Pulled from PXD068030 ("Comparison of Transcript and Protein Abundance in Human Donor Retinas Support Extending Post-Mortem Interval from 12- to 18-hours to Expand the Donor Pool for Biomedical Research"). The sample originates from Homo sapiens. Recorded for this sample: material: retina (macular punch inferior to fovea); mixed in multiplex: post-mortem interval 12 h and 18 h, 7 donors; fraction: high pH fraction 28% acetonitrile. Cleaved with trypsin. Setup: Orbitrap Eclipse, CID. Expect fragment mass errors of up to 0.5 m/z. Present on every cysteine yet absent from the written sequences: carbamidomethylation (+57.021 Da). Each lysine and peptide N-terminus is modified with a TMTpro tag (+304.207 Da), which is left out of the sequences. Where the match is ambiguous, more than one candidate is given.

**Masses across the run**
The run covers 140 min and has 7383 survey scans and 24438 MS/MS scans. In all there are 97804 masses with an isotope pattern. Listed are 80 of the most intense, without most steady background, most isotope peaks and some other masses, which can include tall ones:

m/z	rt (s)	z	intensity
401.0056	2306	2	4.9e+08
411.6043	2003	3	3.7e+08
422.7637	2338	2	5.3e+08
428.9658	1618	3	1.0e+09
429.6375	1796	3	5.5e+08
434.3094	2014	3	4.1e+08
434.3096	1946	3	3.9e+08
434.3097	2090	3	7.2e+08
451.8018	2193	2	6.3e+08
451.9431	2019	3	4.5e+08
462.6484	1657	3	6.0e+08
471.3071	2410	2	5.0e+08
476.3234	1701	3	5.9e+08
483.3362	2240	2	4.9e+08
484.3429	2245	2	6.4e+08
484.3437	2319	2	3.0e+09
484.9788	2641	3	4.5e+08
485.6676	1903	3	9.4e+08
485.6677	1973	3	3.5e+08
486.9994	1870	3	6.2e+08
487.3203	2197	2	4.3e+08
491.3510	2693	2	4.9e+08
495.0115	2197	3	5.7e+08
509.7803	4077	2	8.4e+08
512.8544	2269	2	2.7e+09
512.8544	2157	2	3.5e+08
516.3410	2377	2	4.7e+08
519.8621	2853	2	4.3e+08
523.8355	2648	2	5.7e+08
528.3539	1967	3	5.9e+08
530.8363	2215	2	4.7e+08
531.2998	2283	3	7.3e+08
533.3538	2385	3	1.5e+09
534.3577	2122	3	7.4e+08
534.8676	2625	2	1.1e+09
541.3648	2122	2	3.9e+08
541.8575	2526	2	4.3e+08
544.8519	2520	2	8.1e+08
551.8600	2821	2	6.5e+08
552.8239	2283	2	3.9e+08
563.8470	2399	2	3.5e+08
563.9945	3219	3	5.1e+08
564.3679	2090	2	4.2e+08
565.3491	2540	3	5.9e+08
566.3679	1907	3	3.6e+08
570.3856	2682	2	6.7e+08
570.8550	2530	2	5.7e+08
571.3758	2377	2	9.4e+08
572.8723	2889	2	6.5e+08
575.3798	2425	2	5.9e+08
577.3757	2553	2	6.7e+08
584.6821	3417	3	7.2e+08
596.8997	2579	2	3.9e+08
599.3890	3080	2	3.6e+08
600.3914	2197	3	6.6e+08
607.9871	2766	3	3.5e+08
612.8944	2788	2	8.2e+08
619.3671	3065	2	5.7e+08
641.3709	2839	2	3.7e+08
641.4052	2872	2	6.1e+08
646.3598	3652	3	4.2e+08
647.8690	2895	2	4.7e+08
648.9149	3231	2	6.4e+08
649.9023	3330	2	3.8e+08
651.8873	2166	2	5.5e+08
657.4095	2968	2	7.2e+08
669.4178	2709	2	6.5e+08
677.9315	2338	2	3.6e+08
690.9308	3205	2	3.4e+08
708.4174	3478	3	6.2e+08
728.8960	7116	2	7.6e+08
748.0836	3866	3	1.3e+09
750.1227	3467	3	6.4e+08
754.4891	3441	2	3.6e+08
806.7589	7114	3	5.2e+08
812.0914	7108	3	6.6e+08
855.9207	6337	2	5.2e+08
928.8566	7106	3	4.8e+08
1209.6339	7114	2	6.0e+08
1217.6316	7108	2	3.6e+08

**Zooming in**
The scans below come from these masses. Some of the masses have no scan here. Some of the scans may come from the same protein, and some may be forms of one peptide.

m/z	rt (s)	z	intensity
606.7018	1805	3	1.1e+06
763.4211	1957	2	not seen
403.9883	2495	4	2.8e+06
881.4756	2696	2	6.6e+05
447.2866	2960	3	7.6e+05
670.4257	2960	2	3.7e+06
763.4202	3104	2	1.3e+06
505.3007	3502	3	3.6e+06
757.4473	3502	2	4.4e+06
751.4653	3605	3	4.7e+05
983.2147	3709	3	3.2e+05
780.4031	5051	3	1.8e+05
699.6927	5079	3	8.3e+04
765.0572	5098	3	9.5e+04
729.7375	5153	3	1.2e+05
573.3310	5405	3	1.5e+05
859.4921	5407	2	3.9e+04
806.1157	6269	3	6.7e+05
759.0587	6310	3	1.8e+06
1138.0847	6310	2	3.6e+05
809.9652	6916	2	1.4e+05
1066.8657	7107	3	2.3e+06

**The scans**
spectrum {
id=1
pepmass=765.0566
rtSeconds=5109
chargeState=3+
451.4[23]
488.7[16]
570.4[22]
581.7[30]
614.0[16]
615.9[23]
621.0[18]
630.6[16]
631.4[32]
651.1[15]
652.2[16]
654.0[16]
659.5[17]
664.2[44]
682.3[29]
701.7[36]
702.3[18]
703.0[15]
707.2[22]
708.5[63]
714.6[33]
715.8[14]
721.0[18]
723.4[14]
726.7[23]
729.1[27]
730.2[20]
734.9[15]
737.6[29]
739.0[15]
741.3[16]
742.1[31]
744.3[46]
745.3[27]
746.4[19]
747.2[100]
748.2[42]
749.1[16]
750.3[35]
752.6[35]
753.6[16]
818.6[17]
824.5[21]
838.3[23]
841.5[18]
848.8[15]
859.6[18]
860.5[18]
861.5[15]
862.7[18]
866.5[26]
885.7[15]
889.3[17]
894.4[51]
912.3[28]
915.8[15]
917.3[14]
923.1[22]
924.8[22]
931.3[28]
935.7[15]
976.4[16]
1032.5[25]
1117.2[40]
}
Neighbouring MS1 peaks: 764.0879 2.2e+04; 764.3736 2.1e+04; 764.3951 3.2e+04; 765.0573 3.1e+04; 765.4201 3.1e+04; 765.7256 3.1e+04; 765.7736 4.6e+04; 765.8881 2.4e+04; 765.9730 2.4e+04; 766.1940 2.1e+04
Assignment: SQWQAAWVTALNEEAER
Estimated probability: 90%
Protein: C2 domain-containing protein 2 (C2CD2, Q9Y426)
Annotation: 747.2 = y6, 931.3 = y8, 1032.5 = y9, 659.5 = y11²⁺, 976.4 = b6, 631.4 = b8²⁺, 708.5 = b10-H2O²⁺, 748.2 = y6 13C

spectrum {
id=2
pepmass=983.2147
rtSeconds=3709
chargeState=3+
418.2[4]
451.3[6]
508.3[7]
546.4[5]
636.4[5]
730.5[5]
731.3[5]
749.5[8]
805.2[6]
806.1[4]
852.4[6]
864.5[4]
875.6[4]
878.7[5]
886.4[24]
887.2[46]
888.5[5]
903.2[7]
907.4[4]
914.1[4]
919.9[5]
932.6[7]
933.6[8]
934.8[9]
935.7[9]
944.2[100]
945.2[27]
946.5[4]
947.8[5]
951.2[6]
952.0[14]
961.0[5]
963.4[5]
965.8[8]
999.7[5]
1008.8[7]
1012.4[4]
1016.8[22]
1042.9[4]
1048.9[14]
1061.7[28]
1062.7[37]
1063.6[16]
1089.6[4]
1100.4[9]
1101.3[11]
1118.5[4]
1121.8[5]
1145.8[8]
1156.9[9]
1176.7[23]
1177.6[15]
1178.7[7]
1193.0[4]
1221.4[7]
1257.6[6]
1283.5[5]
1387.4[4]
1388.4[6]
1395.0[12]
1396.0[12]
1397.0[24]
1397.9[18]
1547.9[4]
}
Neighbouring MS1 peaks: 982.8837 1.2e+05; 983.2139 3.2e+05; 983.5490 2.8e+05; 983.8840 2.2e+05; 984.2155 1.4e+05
Assignment: LQIASDENYKDPTN(+0.98)LQGK
Estimated probability: 98%
Protein: Spectrin alpha chain, non-erythrocytic 1 (SPTAN1, Q13813)
Annotation: 451.3 = y1, 508.3 = y2, 636.4 = y3, 749.5 = y4, 864.5 = y5, 965.8 = y6, 1062.7 = y7, 887.2 = y10²⁺, 944.2 = y11²⁺, 1008.8 = y12²⁺, 546.4 = b2, 730.5 = b4, 932.6 = b6, 1061.7 = b7, 886.4 = b10²⁺, 1100.4 = b14²⁺, 1156.9 = b15²⁺, 999.7 = y12-H2O²⁺, 1063.6 = y7 13C

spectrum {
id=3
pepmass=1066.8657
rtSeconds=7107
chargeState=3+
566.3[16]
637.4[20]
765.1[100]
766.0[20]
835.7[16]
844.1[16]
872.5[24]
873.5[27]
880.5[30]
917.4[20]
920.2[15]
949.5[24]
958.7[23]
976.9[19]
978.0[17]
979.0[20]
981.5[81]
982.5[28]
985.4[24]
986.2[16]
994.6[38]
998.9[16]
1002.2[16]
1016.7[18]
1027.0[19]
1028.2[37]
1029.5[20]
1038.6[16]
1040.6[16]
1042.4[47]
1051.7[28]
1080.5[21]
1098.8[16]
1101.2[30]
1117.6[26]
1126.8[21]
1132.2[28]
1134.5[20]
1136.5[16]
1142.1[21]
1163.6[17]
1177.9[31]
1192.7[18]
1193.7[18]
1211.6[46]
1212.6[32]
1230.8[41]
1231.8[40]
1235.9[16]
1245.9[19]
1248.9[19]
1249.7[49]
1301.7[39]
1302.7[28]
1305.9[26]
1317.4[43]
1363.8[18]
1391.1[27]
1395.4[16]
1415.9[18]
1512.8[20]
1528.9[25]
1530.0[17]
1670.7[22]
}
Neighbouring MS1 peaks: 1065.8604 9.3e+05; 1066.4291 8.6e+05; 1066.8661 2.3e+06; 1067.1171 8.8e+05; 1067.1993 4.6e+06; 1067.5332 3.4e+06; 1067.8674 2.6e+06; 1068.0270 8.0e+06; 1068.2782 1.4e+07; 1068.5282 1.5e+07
Assignment: LQELESLIANLGTGDEMVTDQAFEDR
Estimated probability: 99%
Protein: Laminin subunit gamma-1 (LAMC1, P11047)
Annotation: 566.3 = y4, 637.4 = y5, 880.5 = y7, 981.5 = y8, 1080.5 = y9, 1211.6 = y10, 1670.7 = y15, 949.5 = y17²⁺, 917.4 = b5, 1117.6 = b7, 1230.8 = b8, 1301.7 = b9, 1415.9 = b10, 1528.9 = b11, 844.1 = b13²⁺, 872.5 = b14²⁺, 994.6 = b16²⁺, 1317.4 = b22²⁺, 1391.1 = y25²⁺ or b23²⁺, 1512.8 = b25²⁺ or y13, 982.5 = y8 13C, 1212.6 = y10 13C, 1231.8 = b8 13C, 1302.7 = b9 13C, 1530.0 = b11 13C

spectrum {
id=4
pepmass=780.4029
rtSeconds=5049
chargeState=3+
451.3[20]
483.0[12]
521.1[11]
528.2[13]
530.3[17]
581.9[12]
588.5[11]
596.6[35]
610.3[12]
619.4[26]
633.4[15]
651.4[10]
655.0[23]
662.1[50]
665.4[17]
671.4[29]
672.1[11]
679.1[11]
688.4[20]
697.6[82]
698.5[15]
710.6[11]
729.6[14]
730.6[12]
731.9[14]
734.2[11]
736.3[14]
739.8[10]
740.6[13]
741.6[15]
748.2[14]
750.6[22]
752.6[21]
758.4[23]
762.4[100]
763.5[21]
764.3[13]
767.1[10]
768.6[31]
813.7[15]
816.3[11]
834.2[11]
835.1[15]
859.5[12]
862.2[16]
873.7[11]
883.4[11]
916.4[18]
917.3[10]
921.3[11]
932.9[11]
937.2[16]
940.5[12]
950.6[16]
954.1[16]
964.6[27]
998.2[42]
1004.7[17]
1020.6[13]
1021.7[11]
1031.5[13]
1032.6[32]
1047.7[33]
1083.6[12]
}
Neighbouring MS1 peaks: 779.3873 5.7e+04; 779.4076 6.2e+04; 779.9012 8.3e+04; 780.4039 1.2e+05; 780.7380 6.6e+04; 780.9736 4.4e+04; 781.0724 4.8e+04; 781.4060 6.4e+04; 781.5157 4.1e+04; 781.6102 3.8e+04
Assignment: GVFGIWSEGADGTDINAVAR
Estimated probability: 90%
Protein: Isoform 2 of Echinoderm microtubule-associated protein-like 2 (EML2, O95834-2) (or a close relative)
Annotation: 530.3 = y5, 758.4 = y7, 859.5 = y8, 916.4 = y9, 1031.5 = y10, 688.4 = y14²⁺, 665.4 = b4, 964.6 = b6, 655.0 = b10²⁺, 998.2 = b17²⁺, 1047.7 = b18²⁺, 917.3 = y9 13C

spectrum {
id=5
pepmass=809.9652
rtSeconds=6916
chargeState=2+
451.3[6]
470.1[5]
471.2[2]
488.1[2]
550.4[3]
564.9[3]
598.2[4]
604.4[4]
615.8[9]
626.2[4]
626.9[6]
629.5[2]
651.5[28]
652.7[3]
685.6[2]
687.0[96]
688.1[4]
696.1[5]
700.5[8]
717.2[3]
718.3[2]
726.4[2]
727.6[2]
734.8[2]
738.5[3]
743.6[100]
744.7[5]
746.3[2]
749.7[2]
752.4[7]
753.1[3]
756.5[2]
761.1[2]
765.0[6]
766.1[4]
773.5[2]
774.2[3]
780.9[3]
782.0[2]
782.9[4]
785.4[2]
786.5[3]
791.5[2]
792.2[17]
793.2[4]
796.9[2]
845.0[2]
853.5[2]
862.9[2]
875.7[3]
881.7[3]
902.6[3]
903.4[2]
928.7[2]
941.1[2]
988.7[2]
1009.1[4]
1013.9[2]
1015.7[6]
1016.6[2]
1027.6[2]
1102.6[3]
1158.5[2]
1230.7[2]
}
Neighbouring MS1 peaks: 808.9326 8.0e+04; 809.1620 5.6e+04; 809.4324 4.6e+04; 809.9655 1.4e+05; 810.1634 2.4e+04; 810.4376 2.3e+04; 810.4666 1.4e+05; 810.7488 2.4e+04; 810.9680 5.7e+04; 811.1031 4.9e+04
Assignment: unknown

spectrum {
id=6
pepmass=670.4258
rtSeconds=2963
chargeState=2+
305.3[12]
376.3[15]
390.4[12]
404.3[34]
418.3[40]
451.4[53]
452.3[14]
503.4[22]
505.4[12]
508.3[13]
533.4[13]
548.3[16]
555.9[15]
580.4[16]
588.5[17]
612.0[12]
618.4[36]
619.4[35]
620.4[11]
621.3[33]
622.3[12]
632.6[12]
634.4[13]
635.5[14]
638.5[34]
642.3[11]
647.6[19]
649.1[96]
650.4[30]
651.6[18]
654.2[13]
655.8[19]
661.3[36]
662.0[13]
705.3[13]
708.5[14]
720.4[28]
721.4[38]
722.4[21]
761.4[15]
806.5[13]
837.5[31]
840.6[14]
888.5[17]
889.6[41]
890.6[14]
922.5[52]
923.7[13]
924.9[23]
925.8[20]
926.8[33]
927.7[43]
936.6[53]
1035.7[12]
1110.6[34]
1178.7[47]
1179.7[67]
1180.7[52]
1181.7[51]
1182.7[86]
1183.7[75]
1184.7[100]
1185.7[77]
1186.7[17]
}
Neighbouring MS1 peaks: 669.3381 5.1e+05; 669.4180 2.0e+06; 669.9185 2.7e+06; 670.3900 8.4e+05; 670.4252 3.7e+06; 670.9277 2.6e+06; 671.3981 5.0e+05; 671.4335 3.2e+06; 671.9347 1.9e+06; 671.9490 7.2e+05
Assignment: VVGSLEK
Estimated probability: 90%
Protein: Transmembrane protein with metallophosphoesterase domain (TMPPE, Q6ZT21)
Annotation: 451.4 = y1, 580.4 = y2, 837.5 = y5, 936.6 = y6, 404.3 = b1, 503.4 = b2, 889.6 = b6, 376.3 = a1, 661.3 = prec-H2O²⁺, 452.3 = y1 13C, 890.6 = b6 13C

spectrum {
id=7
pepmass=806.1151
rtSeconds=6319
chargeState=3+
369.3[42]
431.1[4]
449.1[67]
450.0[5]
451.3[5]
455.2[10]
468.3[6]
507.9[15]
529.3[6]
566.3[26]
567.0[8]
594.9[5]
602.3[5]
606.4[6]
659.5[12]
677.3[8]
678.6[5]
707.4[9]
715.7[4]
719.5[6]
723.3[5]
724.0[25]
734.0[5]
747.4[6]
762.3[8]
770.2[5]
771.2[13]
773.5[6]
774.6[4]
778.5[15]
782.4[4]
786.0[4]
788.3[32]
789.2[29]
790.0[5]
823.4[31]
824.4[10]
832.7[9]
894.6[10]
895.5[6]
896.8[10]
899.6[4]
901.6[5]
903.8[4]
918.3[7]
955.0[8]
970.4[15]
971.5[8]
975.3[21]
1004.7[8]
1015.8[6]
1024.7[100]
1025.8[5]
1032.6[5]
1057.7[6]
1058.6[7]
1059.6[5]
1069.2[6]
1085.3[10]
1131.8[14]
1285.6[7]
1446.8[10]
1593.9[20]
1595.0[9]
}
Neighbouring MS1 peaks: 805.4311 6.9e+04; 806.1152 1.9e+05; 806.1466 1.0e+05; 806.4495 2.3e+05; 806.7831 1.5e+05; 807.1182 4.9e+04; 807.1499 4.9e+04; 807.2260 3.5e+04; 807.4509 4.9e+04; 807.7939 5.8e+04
Assignment: TSLILSLVGEEFPEEVPPR
Estimated probability: 99%
Protein: Mitochondrial Rho GTPase 2 (RHOT2, Q8IXI1)
Annotation: 369.3 = y3, 468.3 = y4, 823.4 = y7, 970.4 = y8, 1285.6 = y11, 606.4 = b3, 719.5 = b4, 832.7 = b5, 1032.6 = b7, 1131.8 = b8, 594.9 = b9²⁺, 659.5 = b10²⁺, 1446.8 = b11, 724.0 = b11²⁺, 1593.9 = b12, 975.3 = b15²⁺, 1024.7 = b16²⁺, 451.3 = y4-NH3, 788.3 = b12-H2O²⁺, 1004.7 = a7, 824.4 = y7 13C, 971.5 = y8 13C, 1595.0 = b12 13C

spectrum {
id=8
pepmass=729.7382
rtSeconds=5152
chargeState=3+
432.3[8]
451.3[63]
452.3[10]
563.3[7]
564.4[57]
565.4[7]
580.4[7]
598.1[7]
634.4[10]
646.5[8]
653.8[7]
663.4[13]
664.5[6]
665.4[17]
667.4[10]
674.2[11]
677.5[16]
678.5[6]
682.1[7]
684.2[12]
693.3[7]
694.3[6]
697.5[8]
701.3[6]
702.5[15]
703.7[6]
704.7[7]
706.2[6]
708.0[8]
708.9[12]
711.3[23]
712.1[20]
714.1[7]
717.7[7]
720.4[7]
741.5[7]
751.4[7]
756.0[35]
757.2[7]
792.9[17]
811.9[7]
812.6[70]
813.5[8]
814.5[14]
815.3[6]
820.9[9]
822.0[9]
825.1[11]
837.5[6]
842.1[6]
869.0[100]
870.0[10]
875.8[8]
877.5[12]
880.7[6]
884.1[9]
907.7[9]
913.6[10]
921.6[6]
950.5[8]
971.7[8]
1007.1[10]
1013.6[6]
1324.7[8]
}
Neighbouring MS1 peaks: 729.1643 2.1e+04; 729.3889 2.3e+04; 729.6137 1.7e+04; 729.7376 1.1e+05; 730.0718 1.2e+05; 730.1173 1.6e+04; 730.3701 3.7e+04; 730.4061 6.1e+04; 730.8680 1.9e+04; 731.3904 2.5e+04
Assignment: FQEGALDDSGWLIK
Estimated probability: 99%
Protein: Rod cGMP-specific 3',5'-cyclic phosphodiesterase subunit beta (PDE6B, P35913)
Annotation: 451.3 = y1, 564.4 = y2, 677.5 = y3, 432.3 = y4²⁺, 711.3 = y10²⁺, 580.4 = b2, 837.5 = b5, 950.5 = b6, 634.4 = b9²⁺, 1324.7 = b10, 756.0 = b11²⁺, 812.6 = b12²⁺, 702.5 = y10-H2O²⁺, 563.3 = b2-NH3, 653.8 = b10-H2O²⁺, 667.4 = y9-NH3²⁺ or y9-H2O²⁺, 565.4 = y2 13C, 678.5 = y3 13C

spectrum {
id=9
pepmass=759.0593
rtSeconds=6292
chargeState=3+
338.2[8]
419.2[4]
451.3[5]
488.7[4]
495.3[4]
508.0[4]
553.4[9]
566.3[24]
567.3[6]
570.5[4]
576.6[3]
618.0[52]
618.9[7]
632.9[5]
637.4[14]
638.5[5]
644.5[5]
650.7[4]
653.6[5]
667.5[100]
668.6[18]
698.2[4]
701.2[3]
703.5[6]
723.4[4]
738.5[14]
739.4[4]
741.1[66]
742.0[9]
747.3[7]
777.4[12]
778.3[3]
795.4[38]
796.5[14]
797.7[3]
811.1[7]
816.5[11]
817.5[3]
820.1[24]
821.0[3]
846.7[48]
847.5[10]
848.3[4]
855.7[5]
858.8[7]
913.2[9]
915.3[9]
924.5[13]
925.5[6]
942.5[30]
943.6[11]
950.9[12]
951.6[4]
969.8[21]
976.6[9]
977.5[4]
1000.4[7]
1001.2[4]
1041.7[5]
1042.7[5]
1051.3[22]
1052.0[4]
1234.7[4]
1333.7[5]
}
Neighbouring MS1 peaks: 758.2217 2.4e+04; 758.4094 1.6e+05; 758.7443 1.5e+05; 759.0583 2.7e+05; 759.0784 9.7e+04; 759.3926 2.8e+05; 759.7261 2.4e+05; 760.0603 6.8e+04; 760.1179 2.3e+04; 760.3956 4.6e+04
Assignment: GLLDLCEEVFGTADLYR
Estimated probability: 99%
Protein: DnaJ homolog subfamily C member 9 (DNAJC9, Q8WXX5)
Annotation: 338.2 = y2, 451.3 = y3, 566.3 = y4, 637.4 = y5, 738.5 = y6, 795.4 = y7, 942.5 = y8, 703.5 = b4, 816.5 = b5, 976.6 = b6, 553.4 = b7²⁺, 1234.7 = b8, 618.0 = b8²⁺, 1333.7 = b9, 667.5 = b9²⁺, 741.1 = b10²⁺, 820.1 = b12²⁺, 855.7 = b13²⁺, 913.2 = b14²⁺, 969.8 = b15²⁺, 1051.3 = b16²⁺, 777.4 = y7-H2O, 811.1 = b12-H2O²⁺, 846.7 = b13-H2O²⁺, 567.3 = y4 13C, 638.5 = y5 13C, 739.4 = y6 13C, 778.3 = y7-H2O 13C, 796.5 = y7 13C, 817.5 = b5 13C, 943.6 = y8 13C, 977.5 = b6 13C

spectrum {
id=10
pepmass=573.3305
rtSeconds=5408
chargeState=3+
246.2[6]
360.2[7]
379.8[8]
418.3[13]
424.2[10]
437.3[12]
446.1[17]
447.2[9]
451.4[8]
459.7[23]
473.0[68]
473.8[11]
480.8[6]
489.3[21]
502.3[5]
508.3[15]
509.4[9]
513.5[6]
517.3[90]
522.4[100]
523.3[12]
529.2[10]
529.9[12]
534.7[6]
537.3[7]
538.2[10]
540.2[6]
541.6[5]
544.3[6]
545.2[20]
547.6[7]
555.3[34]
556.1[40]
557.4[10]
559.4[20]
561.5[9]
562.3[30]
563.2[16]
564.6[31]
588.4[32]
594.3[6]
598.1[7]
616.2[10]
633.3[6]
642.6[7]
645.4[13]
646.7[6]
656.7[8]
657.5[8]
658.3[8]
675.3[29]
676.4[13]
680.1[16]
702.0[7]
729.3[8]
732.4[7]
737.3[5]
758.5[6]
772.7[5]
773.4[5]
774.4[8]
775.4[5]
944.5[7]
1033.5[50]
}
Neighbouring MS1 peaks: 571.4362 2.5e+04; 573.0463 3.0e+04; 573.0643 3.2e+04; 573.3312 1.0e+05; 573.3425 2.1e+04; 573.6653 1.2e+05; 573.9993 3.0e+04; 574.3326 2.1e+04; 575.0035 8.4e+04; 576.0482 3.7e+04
Assignment: LVGALDAVLDSNAR
Estimated probability: 99%
Protein: TBC1 domain family member 8 (TBC1D8, O95759)
Annotation: 246.2 = y2, 360.2 = y3, 447.2 = y4, 562.3 = y5, 675.3 = y6, 774.4 = y7, 480.8 = y9²⁺, 537.3 = y10²⁺, 418.3 = b1, 517.3 = b2, 645.4 = b4, 758.5 = b5, 944.5 = b7, 473.0 = b7²⁺, 522.4 = b8²⁺, 680.1 = b11²⁺, 545.2 = y5-NH3, 513.5 = b8-H2O²⁺, 489.3 = a2, 676.4 = y6 13C

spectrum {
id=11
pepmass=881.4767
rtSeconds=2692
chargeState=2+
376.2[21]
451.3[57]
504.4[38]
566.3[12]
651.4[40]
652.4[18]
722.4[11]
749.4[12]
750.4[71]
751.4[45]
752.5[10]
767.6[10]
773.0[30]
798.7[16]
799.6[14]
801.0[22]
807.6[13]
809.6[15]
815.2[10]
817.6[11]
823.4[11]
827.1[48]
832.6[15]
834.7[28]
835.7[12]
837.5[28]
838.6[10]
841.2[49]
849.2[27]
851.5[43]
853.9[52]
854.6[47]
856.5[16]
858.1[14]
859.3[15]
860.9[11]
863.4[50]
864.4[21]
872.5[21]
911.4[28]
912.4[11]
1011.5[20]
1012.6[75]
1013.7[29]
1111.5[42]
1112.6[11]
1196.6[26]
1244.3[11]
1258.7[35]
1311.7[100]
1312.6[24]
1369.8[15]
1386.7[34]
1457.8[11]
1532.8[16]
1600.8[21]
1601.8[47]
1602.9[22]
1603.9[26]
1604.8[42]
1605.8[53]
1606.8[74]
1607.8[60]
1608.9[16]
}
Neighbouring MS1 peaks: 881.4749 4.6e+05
Assignment: AQFVTCGQDK
Estimated probability: 99%
Protein: Isoform 2 of Echinoderm microtubule-associated protein-like 2 (EML2, O95834-2) (or a close relative)
Annotation: 451.3 = y1, 566.3 = y2, 911.4 = y5, 1012.6 = y6, 1111.5 = y7, 1258.7 = y8, 1386.7 = y9, 376.2 = b1, 504.4 = b2, 651.4 = b3, 750.4 = b4, 851.5 = b5, 1011.5 = b6, 1196.6 = b8, 1311.7 = b9, 1369.8 = y9-NH3, 722.4 = a4, 872.5 = prec-H2O²⁺, 652.4 = b3 13C, 912.4 = y5 13C, 1013.7 = y6 13C, 1112.6 = y7 13C, 1312.6 = b9 13C

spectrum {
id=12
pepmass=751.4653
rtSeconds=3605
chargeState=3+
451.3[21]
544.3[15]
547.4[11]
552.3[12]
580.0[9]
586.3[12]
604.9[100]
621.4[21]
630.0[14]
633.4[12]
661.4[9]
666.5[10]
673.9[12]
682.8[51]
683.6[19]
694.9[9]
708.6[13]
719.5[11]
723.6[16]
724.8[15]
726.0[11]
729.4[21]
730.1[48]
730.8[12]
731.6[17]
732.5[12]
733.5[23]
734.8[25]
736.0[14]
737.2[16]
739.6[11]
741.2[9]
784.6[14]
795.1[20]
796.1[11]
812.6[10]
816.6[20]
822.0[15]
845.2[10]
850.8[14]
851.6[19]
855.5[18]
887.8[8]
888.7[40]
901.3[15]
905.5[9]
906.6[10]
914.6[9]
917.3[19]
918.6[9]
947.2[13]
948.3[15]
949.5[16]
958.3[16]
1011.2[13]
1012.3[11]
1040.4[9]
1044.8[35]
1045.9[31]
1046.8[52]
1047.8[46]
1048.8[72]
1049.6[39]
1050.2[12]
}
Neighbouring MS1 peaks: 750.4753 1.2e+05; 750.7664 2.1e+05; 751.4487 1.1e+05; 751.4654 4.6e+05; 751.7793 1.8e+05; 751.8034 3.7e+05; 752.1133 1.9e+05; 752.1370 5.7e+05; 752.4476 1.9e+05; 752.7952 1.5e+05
Assignment: DAGLKN(+0.98)GVPAVGLK
Estimated probability: 98%
Protein: Coatomer subunit alpha (COPA, P53621)
Annotation: 451.3 = y1, 621.4 = y3, 888.7 = y6, 1044.8 = y8, 917.3 = y13²⁺, 661.4 = b4, 604.9 = b6²⁺, 682.8 = b8²⁺, 731.6 = b9²⁺, 816.6 = b11²⁺, 845.2 = b12²⁺, 547.4 = b5²⁺ or y2-NH3, 633.4 = b7²⁺ or a4

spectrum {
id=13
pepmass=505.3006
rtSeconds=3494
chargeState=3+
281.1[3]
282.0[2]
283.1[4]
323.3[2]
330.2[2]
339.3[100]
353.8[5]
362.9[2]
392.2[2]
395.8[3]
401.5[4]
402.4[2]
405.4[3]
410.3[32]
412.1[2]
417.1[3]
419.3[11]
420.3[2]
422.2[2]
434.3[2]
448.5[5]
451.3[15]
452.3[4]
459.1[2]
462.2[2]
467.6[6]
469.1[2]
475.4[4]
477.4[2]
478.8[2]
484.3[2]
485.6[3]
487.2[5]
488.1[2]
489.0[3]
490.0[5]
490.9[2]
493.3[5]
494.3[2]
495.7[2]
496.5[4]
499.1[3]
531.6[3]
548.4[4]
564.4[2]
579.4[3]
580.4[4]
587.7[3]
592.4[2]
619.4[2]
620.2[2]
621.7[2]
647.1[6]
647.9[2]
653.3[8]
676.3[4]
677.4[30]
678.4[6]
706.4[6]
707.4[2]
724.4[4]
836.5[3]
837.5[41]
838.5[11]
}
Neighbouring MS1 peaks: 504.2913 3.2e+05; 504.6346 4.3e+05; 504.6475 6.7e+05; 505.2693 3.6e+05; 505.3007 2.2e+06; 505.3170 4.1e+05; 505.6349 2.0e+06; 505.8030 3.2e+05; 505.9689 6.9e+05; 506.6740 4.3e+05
Assignment: ANFSLPEK
Estimated probability: 85%
Competing matches: QFPIGSEK 10%
More than one sequence is compatible with the scan.
Annotation, assuming the first: 451.3 = y1, 580.4 = y2, 677.4 = y3, 339.3 = y3²⁺, 395.8 = y4²⁺, 724.4 = b4, 837.5 = b5, 419.3 = b5²⁺, 434.3 = y1-NH3, 619.4 = b3-H2O, 706.4 = b4-H2O, 410.3 = b5-H2O²⁺, 452.3 = y1 13C, 678.4 = y3 13C, 707.4 = b4-H2O 13C, 838.5 = b5 13C

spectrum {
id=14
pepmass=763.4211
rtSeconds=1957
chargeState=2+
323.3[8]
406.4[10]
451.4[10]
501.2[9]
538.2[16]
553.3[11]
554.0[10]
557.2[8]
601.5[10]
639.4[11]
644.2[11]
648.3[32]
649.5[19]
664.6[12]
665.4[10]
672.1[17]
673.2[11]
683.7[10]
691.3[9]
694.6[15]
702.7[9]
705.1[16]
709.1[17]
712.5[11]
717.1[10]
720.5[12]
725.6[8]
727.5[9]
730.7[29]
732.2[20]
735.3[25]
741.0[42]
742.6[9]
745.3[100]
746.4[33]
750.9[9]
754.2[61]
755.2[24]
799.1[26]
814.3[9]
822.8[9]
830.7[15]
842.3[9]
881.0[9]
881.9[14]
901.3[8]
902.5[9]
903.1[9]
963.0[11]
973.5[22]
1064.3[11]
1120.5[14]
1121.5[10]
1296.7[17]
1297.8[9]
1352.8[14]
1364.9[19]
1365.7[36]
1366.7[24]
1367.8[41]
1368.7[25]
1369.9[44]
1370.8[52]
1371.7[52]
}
Assignment: TFSSSSSSK
Estimated probability: 99%
Protein: Smoothelin (SMTN, P53814)
Annotation: 451.4 = y1, 538.2 = y2, 712.5 = y4, 973.5 = y7, 1120.5 = y8, 553.3 = b2, 814.3 = b5, 901.3 = b6, 754.2 = prec-H2O²⁺, 1121.5 = y8 13C

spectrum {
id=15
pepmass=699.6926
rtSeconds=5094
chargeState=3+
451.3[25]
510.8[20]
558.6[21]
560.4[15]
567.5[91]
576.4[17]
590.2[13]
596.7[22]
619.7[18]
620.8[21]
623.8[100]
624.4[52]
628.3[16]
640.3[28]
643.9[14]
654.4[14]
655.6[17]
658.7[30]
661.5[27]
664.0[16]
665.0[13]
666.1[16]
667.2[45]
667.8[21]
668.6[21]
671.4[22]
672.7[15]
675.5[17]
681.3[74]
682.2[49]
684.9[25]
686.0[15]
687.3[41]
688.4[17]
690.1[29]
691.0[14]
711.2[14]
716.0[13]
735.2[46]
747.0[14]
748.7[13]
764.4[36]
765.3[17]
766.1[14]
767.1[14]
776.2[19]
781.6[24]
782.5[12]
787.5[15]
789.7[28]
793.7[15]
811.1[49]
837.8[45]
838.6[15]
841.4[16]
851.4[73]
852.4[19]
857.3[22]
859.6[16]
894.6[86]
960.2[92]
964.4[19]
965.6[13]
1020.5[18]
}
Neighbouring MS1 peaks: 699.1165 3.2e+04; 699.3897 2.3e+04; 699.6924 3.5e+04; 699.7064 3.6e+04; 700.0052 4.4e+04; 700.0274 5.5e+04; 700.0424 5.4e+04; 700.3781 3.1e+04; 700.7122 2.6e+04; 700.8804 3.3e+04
Assignment: YGQGFYLISPSEFER
Estimated probability: 90%
Protein: LLGL scribble cell polarity complex component 2 (LLGL2, Q6P1M3)
Annotation: 451.3 = y3, 667.2 = y5, 764.4 = y6, 851.4 = y7, 964.4 = y8, 620.8 = y10²⁺, 1020.5 = b6, 567.5 = b7²⁺, 623.8 = b8²⁺, 716.0 = b10²⁺, 765.3 = y6 13C, 852.4 = y7 13C, 965.6 = y8 13C

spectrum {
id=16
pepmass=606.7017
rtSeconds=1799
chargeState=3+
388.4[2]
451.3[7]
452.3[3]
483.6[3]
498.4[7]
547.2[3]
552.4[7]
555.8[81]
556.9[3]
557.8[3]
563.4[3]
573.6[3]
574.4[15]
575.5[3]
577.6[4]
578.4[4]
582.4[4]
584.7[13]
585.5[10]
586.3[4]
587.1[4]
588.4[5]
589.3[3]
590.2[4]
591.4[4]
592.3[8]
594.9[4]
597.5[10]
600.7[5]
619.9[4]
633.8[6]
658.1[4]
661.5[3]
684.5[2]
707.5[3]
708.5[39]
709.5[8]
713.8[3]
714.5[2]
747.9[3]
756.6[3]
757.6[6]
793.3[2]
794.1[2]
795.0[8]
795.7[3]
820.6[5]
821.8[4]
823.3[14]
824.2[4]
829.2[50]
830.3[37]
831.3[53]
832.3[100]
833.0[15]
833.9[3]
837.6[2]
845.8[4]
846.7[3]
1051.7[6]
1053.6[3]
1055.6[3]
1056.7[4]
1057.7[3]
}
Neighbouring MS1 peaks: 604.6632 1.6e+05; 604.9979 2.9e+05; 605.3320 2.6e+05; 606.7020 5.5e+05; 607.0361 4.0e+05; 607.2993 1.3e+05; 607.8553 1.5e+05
Assignment: SGNKDGVTK
Estimated probability: 99%
Protein: Isoform 4 of Microtubule-associated protein 2 (MAP2, P11137-4)
Annotation: 451.3 = y1, 552.4 = y2, 708.5 = y4, 823.3 = y5, 563.4 = b3, 555.8 = b5²⁺, 584.7 = b6²⁺, 452.3 = y1 13C, 709.5 = y4 13C, 824.2 = y5 13C

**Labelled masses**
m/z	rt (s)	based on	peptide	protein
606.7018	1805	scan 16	SGNKDGVTK	MAP2
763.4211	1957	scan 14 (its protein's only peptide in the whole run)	TFSSSSSSK	SMTN (rests on one peptide)
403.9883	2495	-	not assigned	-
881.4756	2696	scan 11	AQFVTCGQDK	EML2 (or a close relative)
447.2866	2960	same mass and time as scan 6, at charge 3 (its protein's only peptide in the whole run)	VVGSLEK	TMPPE (rests on one peptide)
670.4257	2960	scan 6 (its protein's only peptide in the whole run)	VVGSLEK	TMPPE (rests on one peptide)
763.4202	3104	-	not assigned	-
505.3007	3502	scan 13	ANFSLPEK	-
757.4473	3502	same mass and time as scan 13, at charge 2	ANFSLPEK	-
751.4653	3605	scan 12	DAGLKN(+0.98)GVPAVGLK	COPA
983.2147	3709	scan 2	LQIASDENYKDPTN(+0.98)LQGK	SPTAN1
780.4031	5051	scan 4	GVFGIWSEGADGTDINAVAR	EML2 (or a close relative)
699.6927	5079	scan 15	YGQGFYLISPSEFER	LLGL2
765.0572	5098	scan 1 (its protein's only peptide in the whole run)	SQWQAAWVTALNEEAER	C2CD2 (rests on one peptide)
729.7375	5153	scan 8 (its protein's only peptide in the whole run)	FQEGALDDSGWLIK	PDE6B (rests on one peptide)
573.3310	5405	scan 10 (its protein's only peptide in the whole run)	LVGALDAVLDSNAR	TBC1D8 (rests on one peptide)
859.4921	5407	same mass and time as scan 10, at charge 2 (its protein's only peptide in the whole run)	LVGALDAVLDSNAR	TBC1D8 (rests on one peptide)
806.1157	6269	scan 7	TSLILSLVGEEFPEEVPPR	RHOT2
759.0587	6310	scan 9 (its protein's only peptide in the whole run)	GLLDLCEEVFGTADLYR	DNAJC9 (rests on one peptide)
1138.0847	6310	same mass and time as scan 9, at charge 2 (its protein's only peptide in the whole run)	GLLDLCEEVFGTADLYR	DNAJC9 (rests on one peptide)
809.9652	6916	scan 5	not assigned	-
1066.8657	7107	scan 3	LQELESLIANLGTGDEMVTDQAFEDR	LAMC1

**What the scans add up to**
- Scans 4 and 11: 2 peptides of Isoform 2 of Echinoderm microtubule-associated protein-like 2 (EML2, O95834-2). These scans cover residues 537-546 and 709-728 of its 796 residues. Each could also come from a close relative.